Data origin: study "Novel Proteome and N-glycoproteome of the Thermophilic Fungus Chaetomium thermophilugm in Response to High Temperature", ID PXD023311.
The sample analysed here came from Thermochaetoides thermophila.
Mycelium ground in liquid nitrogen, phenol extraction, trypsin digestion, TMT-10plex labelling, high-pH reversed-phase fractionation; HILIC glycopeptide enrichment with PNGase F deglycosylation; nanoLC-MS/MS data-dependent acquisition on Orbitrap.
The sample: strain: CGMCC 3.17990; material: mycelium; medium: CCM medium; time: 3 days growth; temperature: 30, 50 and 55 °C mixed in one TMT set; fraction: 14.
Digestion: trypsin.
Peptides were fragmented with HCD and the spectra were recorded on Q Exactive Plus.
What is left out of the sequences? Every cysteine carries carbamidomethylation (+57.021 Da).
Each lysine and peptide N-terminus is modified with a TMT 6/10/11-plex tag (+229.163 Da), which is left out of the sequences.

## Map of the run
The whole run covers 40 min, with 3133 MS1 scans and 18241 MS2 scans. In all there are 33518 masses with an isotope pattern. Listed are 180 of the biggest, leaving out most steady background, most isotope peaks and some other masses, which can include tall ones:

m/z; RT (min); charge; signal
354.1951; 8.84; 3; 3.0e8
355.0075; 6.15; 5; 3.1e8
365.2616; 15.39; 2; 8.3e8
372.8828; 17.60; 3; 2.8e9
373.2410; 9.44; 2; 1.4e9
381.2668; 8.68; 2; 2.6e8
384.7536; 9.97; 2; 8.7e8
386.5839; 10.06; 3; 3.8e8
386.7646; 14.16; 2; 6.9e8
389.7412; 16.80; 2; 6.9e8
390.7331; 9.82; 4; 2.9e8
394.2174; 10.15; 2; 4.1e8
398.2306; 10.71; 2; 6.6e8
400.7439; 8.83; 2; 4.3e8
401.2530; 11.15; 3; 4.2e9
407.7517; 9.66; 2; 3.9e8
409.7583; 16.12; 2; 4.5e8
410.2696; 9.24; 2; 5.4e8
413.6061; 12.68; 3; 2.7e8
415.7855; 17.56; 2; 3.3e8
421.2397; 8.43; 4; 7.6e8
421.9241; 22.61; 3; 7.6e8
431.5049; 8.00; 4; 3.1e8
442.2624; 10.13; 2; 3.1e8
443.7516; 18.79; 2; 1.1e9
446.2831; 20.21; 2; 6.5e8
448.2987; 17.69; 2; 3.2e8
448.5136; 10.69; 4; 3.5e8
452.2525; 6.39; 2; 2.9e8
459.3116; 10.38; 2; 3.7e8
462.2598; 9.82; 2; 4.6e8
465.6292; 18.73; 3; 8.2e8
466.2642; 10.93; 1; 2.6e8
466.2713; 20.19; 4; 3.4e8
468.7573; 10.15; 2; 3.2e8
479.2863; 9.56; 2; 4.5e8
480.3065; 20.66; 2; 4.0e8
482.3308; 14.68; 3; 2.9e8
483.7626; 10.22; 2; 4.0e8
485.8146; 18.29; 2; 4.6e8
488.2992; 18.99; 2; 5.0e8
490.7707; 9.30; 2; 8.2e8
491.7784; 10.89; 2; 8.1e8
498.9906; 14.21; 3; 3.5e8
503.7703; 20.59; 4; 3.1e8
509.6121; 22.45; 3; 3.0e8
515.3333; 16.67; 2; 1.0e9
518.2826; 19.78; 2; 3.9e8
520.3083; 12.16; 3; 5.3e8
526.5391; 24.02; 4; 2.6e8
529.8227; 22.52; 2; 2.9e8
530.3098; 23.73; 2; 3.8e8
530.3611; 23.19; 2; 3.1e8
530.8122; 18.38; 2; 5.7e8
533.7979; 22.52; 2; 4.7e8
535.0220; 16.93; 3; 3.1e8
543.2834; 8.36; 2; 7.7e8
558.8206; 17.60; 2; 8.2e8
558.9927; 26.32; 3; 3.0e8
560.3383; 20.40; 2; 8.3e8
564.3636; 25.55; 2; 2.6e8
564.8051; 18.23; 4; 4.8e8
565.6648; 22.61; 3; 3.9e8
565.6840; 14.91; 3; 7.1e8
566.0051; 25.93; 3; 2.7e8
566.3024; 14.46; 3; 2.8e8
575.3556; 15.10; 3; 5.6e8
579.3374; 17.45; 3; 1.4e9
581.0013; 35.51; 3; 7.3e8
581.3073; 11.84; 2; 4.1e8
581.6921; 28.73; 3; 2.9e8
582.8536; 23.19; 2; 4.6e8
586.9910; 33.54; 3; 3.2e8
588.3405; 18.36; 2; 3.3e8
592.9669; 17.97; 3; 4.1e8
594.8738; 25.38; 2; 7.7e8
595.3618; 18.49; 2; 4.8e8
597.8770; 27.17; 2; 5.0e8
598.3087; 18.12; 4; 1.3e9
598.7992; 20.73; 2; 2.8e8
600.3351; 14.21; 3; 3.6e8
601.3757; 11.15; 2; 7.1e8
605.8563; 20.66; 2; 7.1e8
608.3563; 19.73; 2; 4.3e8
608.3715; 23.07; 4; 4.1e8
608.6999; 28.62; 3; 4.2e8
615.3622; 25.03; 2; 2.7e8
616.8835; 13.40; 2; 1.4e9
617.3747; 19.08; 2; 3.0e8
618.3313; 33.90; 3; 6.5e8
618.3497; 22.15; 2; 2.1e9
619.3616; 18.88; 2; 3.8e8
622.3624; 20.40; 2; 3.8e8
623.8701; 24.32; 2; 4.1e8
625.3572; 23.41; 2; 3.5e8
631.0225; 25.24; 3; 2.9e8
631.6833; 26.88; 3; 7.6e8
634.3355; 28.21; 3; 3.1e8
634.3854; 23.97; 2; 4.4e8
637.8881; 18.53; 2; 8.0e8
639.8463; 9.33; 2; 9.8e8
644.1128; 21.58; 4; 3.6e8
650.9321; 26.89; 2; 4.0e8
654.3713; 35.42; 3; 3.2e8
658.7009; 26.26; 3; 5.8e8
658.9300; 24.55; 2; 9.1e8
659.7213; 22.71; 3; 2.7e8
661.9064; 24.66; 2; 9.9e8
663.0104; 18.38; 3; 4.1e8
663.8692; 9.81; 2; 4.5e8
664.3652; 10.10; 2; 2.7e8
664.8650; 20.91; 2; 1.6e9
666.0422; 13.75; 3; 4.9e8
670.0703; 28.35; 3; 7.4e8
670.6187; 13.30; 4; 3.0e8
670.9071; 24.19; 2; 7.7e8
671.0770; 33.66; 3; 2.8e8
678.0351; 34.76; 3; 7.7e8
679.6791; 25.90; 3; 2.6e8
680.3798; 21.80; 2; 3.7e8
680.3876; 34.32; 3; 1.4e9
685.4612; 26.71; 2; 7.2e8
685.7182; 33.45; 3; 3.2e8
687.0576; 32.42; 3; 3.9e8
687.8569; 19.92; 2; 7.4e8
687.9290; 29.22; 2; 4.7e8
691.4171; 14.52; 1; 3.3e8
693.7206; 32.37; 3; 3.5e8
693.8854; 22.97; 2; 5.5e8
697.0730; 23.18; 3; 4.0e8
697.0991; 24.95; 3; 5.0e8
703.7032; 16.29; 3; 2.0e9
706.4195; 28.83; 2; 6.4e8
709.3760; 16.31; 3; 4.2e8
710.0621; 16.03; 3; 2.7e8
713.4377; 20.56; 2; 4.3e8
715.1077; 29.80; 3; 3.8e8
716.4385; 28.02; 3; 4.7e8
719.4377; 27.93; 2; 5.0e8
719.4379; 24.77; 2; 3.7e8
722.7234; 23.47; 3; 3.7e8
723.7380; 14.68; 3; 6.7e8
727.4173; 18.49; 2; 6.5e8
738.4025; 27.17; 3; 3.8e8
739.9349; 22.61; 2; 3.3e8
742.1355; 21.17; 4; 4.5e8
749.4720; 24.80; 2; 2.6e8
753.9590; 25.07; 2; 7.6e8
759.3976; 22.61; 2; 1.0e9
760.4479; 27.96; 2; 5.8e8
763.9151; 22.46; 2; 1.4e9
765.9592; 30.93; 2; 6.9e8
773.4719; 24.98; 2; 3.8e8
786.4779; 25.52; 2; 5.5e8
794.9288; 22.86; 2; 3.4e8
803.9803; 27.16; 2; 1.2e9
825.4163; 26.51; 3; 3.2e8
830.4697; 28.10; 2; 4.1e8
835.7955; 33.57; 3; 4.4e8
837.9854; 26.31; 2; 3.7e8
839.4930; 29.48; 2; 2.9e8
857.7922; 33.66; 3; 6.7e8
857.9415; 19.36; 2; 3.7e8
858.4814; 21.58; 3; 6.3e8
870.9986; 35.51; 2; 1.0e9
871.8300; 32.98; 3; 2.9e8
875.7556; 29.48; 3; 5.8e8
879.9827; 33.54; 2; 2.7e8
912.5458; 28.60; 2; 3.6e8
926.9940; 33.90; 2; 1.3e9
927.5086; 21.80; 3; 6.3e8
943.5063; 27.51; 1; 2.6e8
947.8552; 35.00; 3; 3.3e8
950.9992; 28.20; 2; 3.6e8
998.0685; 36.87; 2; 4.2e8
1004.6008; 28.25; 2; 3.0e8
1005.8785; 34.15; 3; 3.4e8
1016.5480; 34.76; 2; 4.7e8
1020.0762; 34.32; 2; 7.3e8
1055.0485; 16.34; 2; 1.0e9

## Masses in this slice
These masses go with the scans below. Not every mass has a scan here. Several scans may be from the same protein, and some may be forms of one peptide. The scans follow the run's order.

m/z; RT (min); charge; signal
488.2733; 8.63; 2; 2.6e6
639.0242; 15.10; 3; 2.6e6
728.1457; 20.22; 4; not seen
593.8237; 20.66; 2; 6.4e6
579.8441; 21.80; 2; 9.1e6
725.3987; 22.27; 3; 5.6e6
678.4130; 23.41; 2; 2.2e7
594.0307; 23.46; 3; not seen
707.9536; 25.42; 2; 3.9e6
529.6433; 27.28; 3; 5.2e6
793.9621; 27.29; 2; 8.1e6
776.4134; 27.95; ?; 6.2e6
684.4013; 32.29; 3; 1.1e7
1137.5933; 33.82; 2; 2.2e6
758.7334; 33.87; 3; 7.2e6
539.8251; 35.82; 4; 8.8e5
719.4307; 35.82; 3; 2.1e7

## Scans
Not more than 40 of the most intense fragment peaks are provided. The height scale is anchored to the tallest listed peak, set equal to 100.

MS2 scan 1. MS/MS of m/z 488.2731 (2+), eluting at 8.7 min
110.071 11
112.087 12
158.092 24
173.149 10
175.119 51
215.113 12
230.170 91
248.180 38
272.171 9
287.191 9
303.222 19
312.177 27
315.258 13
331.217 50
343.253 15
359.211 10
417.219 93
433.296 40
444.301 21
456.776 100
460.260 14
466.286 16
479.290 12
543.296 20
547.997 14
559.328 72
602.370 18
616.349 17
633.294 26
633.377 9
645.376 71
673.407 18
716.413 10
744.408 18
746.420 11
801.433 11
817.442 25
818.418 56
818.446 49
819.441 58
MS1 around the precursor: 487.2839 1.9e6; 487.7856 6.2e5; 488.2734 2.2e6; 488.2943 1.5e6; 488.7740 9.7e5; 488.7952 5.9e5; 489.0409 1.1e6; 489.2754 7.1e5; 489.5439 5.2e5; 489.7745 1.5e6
Peak labels: 417.219 y4+, 230.170 whole tag, 559.328 b3+, 175.119 y1+, 633.294 y6+, 158.092 y1-NH3+, 444.301 b2+, 744.408 b5+, 616.349 b4+, 343.253 b1+, 315.258 a1+, 215.113 y2-NH3+, 112.087 imm. R-NH3, 801.433 b6+, 716.413 a5+
Proposed peptide: ITDGQGR
Certainty: 0.99

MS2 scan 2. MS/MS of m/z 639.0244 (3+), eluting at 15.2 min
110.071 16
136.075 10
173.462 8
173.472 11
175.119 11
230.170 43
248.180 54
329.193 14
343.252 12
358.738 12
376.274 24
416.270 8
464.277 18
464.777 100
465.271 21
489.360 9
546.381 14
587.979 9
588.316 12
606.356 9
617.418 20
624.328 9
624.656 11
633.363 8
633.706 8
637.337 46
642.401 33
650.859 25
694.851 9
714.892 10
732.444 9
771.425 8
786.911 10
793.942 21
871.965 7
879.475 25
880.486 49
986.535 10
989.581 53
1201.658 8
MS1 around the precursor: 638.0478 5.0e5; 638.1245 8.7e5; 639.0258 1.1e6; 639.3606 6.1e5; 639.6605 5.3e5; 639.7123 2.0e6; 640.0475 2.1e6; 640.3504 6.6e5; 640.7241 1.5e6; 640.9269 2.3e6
Peak labels: 637.337 y9++, 230.170 whole tag, 642.401 b4+, 465.271 y6++, 793.942 b10++, 329.193 y3+, 343.252 b1+, 175.119 y1+, 786.911 y12++, 986.535 b7+, 694.851 y10++
Proposed peptide: LLAN[+0.9840]TQDKNEGPR
Certainty: 0.99

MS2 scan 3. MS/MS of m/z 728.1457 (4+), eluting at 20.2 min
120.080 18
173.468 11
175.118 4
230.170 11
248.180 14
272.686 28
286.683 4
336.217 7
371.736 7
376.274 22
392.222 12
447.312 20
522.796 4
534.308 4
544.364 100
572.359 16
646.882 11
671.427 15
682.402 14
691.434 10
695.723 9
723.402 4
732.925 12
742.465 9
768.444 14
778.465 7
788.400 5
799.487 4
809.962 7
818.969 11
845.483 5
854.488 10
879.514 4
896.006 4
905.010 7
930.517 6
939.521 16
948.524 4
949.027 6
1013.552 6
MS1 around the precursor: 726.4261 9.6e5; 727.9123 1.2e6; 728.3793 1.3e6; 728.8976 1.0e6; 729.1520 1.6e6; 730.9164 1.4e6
Peak labels: -
Proposed peptide: unidentified

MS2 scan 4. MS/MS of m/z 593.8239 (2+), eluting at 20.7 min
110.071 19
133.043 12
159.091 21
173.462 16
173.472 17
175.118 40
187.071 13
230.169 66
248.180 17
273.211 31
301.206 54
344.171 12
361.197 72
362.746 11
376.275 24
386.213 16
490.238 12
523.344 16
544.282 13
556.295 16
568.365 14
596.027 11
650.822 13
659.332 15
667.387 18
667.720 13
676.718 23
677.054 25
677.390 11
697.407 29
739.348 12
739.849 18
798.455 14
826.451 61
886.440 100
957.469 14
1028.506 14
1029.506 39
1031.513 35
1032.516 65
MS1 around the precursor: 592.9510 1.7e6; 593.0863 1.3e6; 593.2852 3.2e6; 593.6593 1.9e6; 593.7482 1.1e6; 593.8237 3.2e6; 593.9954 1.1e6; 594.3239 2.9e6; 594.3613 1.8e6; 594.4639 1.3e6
Peak labels: 886.440 y7+, 361.197 y2+, 230.169 whole tag, 826.451 b6+, 301.206 b1+, 175.118 y1+, 273.211 a1+, 697.407 b5+, 159.091 imm. W, 798.455 a6+, 568.365 b4+, 344.171 y2-NH3+, 490.238 y3+
Proposed peptide: APGLEEWR
Certainty: 0.99

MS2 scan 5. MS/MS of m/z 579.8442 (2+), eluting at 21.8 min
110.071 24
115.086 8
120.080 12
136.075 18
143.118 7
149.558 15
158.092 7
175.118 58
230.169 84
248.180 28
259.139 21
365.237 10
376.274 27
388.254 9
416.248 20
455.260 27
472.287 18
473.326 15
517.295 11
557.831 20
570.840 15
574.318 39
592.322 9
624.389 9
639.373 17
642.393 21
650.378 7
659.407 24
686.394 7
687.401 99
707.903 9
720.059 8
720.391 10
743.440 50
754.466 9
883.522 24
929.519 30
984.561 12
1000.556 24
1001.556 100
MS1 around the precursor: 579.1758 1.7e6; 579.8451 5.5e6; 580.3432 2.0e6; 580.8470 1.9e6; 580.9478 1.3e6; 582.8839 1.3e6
Peak labels: 687.401 b4+, 230.169 whole tag, 175.118 y1+, 743.440 y7+, 574.318 b3+, 455.260 y4-NH3+, 659.407 a4+, 883.522 b6+, 259.139 y2-NH3+, 642.393 y6+, 416.248 b1+, 472.287 y4+, 570.840 precursor-H2O++, 984.561 b7+, 517.295 b2+, 388.254 a1+, 158.092 y1-NH3+
Proposed peptide: WTGIPVTR
Certainty: 0.99

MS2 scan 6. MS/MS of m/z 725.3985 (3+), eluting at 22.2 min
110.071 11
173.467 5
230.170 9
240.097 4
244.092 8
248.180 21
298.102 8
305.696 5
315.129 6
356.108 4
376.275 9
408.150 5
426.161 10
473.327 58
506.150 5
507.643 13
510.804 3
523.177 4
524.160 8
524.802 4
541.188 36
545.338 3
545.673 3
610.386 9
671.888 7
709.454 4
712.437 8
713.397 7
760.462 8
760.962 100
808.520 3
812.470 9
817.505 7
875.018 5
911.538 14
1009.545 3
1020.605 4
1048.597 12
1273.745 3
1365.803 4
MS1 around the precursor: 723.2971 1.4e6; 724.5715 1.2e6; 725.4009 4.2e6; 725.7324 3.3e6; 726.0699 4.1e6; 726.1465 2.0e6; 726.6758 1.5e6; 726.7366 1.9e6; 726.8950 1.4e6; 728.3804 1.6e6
Peak labels: -
Proposed peptide: no reliable match

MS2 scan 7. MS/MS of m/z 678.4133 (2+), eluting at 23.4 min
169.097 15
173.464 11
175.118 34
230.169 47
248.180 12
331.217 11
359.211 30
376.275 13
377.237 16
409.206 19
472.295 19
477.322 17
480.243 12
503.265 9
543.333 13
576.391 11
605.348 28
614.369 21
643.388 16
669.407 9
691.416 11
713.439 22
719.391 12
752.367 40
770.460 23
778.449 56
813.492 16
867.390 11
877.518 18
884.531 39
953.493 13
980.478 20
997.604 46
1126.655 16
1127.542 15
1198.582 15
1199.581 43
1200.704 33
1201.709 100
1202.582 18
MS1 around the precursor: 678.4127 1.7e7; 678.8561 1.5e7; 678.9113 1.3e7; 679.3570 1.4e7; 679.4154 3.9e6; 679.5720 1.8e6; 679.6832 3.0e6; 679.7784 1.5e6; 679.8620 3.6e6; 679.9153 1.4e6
Peak labels: 230.169 whole tag, 884.531 y10+, 175.118 y1+, 359.211 b1+, 770.460 b6+, 713.439 b5+, 614.369 b4+, 472.295 b2+, 643.388 y7+, 813.492 y9+, 543.333 b3+, 331.217 a1+, 669.407 precursor-H2O++
Proposed peptide: EIAAVGLGGIAR
Certainty: 0.99
Likely also present: FIDNFSAGTR, 2+, precursor 678.86. Ions: 605.348 b3+, 719.391 b4+, 752.367 y7+, 867.390 y8+, 953.493 b6+, 980.478 y9+

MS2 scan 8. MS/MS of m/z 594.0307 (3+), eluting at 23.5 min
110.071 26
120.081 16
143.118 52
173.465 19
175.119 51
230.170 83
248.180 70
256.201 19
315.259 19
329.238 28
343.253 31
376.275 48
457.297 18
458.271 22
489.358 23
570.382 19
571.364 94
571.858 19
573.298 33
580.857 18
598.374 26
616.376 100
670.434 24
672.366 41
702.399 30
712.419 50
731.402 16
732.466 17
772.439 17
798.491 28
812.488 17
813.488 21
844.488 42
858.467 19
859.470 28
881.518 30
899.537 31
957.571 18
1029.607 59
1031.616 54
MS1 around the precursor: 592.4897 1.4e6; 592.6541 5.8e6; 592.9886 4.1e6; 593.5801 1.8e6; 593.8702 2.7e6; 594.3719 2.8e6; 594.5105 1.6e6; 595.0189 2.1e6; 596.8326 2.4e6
Peak labels: -
Proposed peptide: none found

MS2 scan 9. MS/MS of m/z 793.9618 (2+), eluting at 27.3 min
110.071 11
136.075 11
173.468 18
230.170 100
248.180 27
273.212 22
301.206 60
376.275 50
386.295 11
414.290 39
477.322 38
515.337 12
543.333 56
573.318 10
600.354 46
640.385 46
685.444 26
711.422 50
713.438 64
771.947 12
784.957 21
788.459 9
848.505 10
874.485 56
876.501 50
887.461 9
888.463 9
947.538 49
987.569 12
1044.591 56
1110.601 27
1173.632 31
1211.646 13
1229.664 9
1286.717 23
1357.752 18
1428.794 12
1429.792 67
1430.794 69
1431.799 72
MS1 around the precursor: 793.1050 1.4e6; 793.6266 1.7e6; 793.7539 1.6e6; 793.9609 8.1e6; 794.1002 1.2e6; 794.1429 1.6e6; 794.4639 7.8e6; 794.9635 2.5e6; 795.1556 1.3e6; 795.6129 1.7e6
Peak labels: 230.170 whole tag, 713.438 b5+, 301.206 b1+, 1044.591 y7+, 543.333 b3+, 874.485 y5+, 711.422 y4+, 876.501 b6+, 376.275 y1+, 947.538 b7+, 600.354 b4+, 640.385 y3+, 414.290 b2+, 477.322 y2+, 1173.632 y8+, 1110.601 b8+, 685.444 a5+, 1286.717 y9+, 273.212 a1+, 784.957 precursor-H2O++, 1211.646 b9+, 987.569 y6+, 515.337 a3+, 386.295 a2+, 136.075 imm. Y, 848.505 a6+
Proposed peptide: ALEGLYAYTK
Certainty: 0.99

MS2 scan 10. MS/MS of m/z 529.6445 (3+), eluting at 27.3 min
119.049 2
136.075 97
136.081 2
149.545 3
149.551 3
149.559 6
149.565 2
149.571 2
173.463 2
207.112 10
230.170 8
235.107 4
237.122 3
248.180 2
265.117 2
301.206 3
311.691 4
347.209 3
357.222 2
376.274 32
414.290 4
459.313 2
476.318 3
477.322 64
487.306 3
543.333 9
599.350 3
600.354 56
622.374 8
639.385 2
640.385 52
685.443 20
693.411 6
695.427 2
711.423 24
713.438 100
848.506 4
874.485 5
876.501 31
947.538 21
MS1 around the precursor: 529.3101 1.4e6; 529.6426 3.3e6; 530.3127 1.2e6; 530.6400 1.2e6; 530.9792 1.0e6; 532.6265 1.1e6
Same neutral mass as scan 9, at another charge and at about the same time. Recurring here: scan 9's b5+, b6+, b7+, y1+, y2+, y3+, y4+ and y5+.
Peak labels: 713.438 b5+, 136.075 imm. Y, 477.322 y2+, 600.354 b4+, 640.385 y3+, 376.274 y1+, 876.501 b6+, 711.423 y4+, 947.538 b7+, 685.443 a5+, 207.112 internal YA-CO, 543.333 b3+, 230.170 whole tag, 622.374 y3-H2O+, 693.411 y4-H2O+, 874.485 y5+, 848.506 a6+, 414.290 b2+, 235.107 internal YA, 311.691 y3-H2O++, 347.209 y4-H2O++, 301.206 b1+, 237.122 internal YT-CO, 459.313 y2-H2O+, 265.117 internal YT, 695.427 b5-H2O+
Proposed peptide: ALEGLYAYTK
Certainty: 0.99

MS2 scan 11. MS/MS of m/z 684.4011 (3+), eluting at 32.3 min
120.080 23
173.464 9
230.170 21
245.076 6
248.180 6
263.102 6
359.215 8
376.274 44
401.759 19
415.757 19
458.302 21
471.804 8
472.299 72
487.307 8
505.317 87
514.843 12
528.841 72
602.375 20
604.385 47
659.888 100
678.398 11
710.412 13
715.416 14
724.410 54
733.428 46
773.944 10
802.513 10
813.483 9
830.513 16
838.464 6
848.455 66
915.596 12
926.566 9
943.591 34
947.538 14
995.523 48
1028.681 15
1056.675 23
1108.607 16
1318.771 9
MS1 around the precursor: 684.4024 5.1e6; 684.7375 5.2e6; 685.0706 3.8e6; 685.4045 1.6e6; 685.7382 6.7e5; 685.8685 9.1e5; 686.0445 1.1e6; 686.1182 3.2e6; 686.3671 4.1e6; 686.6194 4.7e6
Peak labels: 659.888 b9++, 505.317 y2+, 528.841 b7++, 472.299 b6++, 848.455 y5+, 724.410 b10++, 995.523 y6+, 604.385 y3+, 733.428 y4+, 376.274 y1+, 943.591 b6+, 1056.675 b7+, 120.080 imm. F, 230.170 whole tag, 602.375 b8++, 415.757 b5++, 1108.607 y7+, 830.513 b5+, 1028.681 a7+, 715.416 y4-H2O+, 915.596 a6+, 678.398 precursor-H2O+++, 773.944 b11++, 802.513 a5+, 926.566 b6-NH3+, 813.483 b5-NH3+, 1318.771 b9+, 487.307 y2-H2O+, 359.215 b4++, 245.076 internal DE, 263.102 internal FD, 838.464 b12++
Proposed peptide: RPFSILLFDEVEK
Certainty: 0.99

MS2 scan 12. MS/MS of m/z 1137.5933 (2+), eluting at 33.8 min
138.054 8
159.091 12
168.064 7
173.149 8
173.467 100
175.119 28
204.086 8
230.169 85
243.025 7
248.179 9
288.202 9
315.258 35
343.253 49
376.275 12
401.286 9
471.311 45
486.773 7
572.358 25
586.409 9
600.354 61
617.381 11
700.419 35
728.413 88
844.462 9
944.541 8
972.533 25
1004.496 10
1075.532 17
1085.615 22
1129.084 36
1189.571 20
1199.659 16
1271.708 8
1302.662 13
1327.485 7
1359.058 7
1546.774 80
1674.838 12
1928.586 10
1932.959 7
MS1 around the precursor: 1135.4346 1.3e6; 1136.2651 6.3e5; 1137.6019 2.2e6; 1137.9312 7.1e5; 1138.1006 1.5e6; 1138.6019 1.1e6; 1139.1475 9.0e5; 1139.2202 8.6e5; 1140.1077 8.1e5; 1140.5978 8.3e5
Peak labels: 728.413 b4+, 230.169 whole tag, 1546.774 y12+, 600.354 b3+, 343.253 b1+, 471.311 b2+, 1129.084 precursor-NH3++, 315.258 a1+, 700.419 a4+, 175.119 y1+, 572.358 a3+, 972.533 b6+, 1085.615 b7+, 1189.571 y9+, 1075.532 y8+, 1199.659 b8+, 1302.662 y10+, 1674.838 y13+, 159.091 imm. W, 1004.496 y7+, 401.286 y3+, 288.202 y2+, 844.462 y6+, 944.541 a6+
Proposed peptide: LQEQPFLNACWQEILR
Certainty: 0.99

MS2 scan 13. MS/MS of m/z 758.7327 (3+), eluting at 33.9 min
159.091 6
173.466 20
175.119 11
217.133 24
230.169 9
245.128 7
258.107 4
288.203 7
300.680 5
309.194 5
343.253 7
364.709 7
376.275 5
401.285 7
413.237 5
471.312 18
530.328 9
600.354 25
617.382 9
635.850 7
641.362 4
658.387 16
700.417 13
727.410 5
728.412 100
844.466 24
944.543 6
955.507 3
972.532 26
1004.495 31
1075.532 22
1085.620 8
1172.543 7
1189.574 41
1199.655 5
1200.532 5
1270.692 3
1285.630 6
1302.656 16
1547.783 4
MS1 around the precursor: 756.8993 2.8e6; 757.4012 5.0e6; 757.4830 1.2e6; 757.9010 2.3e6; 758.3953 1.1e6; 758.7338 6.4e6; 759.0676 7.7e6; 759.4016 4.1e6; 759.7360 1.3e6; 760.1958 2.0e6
The same neutral mass as scan 12, at another charge and at about the same time. Shared peaks include that scan's y1+, y2+, y3+, y6+, y7+, y8+, y9+ and y10+.
Peak labels: 728.412 b4+, 1189.574 y9+, 1004.495 y7+, 972.532 b6+, 600.354 b3+, 844.466 y6+, 217.133 internal PF-CO, 1075.532 y8+, 471.312 b2+, 1302.656 y10+, 658.387 y5+, 700.417 a4+, 175.119 y1+, 530.328 y4+, 230.169 whole tag, 1085.620 b7+, 245.128 internal PF, 343.253 b1+, 288.203 y2+, 401.285 y3+, 1172.543 y9-NH3+, 1285.630 y10-NH3+, 944.543 a6+, 159.091 imm. W, 1199.655 b8+, 258.107 internal QE, 641.362 y5-NH3+, 1270.692 b9+, 955.507 b6-NH3+
Proposed peptide: LQEQPFLNACWQEILR
Certainty: 0.99

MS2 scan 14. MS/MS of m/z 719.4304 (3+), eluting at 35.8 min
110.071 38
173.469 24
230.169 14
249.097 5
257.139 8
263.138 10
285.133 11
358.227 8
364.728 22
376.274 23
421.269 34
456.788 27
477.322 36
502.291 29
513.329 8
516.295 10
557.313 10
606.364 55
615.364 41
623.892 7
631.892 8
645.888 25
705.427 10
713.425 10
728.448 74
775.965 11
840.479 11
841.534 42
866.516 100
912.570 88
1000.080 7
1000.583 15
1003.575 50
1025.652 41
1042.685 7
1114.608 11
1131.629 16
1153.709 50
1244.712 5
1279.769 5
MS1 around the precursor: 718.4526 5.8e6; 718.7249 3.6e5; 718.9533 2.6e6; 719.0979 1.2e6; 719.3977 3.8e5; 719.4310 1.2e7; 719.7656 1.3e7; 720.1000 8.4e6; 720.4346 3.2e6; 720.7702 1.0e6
Peak labels: 866.516 y5+, 912.570 b7+, 728.448 b5+, 606.364 y3+, 1003.575 y6+, 1153.709 b9+, 841.534 b6+, 615.364 b4+, 1025.652 b8+, 110.071 imm. H, 477.322 y2+, 502.291 y6++, 645.888 b10++, 376.274 y1+, 1131.629 y7+, 230.169 whole tag, 775.965 b12++, 1114.608 y7-NH3+, 285.133 internal HF, 840.479 b13++, 713.425 precursor-H2O+++, 557.313 y7-H2O++, 516.295 b3+, 358.227 b1+, 257.139 internal HF-CO, 1244.712 y8+
Proposed peptide: QSAVILAIQHFLETK
Certainty: 0.99

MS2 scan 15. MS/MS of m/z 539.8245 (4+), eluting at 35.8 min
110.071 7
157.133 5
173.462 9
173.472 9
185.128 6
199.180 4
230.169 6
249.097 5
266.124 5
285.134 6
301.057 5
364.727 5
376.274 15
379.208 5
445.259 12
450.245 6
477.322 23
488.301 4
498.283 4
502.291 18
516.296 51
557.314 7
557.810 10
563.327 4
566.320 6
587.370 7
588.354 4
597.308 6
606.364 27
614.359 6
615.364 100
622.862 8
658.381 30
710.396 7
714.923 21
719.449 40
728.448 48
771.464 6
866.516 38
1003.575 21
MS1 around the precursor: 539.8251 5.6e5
Same neutral mass as scan 14, at another charge and at about the same time. The peaks in common include that scan's b4+, b5+, y1+, y2+, y3+, y5+, y6+ and y6++.
Peak labels: 615.364 b4+, 516.296 b3+, 728.448 b5+, 719.449 y4+, 866.516 y5+, 658.381 y9++, 606.364 y3+, 477.322 y2+, 714.923 y10++, 1003.575 y6+, 502.291 y6++, 376.274 y1+, 445.259 b2+, 557.810 y7-NH3++, 622.862 y8++, 110.071 imm. H, 557.314 y7-H2O++, 587.370 a4+, 185.128 internal LA, 771.464 y11++, 285.134 internal HF, 566.320 y7++, 230.169 whole tag, 450.245 internal AIQH, 379.208 internal IQH, 157.133 internal LA-CO, 266.124 internal QH, 488.301 a3+, 498.283 b3-H2O+, 588.354 y3-H2O+
Proposed peptide: QSAVILAIQHFLETK
Certainty: 0.99

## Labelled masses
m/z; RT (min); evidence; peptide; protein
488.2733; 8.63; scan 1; ITDGQGR; Putative heat shock protein (G0S4G4)
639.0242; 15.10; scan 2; LLAN[+0.9840]TQDKNEGPR; Importin N-terminal domain-containing protein (G0S7M4)
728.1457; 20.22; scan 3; unlabelled; -
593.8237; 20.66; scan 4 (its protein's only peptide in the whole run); APGLEEWR; Alpha-1,2-galactosyltransferase-like protein (G0RZW6) (rests on one peptide)
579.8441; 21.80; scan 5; WTGIPVTR; Putative heat shock protein (G0S4G4)
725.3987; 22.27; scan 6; unlabelled; -
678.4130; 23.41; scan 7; EIAAVGLGGIAR; Monooxygenase-like protein (G0S6U0)
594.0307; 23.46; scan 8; unlabelled; -
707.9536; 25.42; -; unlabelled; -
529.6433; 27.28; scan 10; ALEGLYAYTK; Importin N-terminal domain-containing protein (G0S7M4)
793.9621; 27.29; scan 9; ALEGLYAYTK; Importin N-terminal domain-containing protein (G0S7M4)
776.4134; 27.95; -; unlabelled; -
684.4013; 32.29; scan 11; RPFSILLFDEVEK; Putative heat shock protein (G0S4G4)
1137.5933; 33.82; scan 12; LQEQPFLNACWQEILR; Monooxygenase-like protein (G0S6U0)
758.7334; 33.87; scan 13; LQEQPFLNACWQEILR; Monooxygenase-like protein (G0S6U0)
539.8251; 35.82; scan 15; QSAVILAIQHFLETK; Importin N-terminal domain-containing protein (G0S7M4)
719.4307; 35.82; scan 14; QSAVILAIQHFLETK; Importin N-terminal domain-containing protein (G0S7M4)

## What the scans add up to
- Scans 1, 5 and 11: 3 peptides of Putative heat shock protein (CTHT_0022720, G0S4G4, Chaetomium thermophilum). These scans cover residues 573-580, 698-710 and 728-734 of its 926 residues.
- Scans 2, 9, 10, 14 and 15: 3 peptides of Importin N-terminal domain-containing protein (CTHT_0036850, G0S7M4, Chaetomium thermophilum). These scans cover residues 8-20, 422-431 and 547-561 of its 1027 residues.
- Scans 7, 12 and 13: 2 peptides of Monooxygenase-like protein (CTHT_0026860, G0S6U0, Chaetomium thermophilum). These scans cover residues 138-149 and 323-338 of its 501 residues.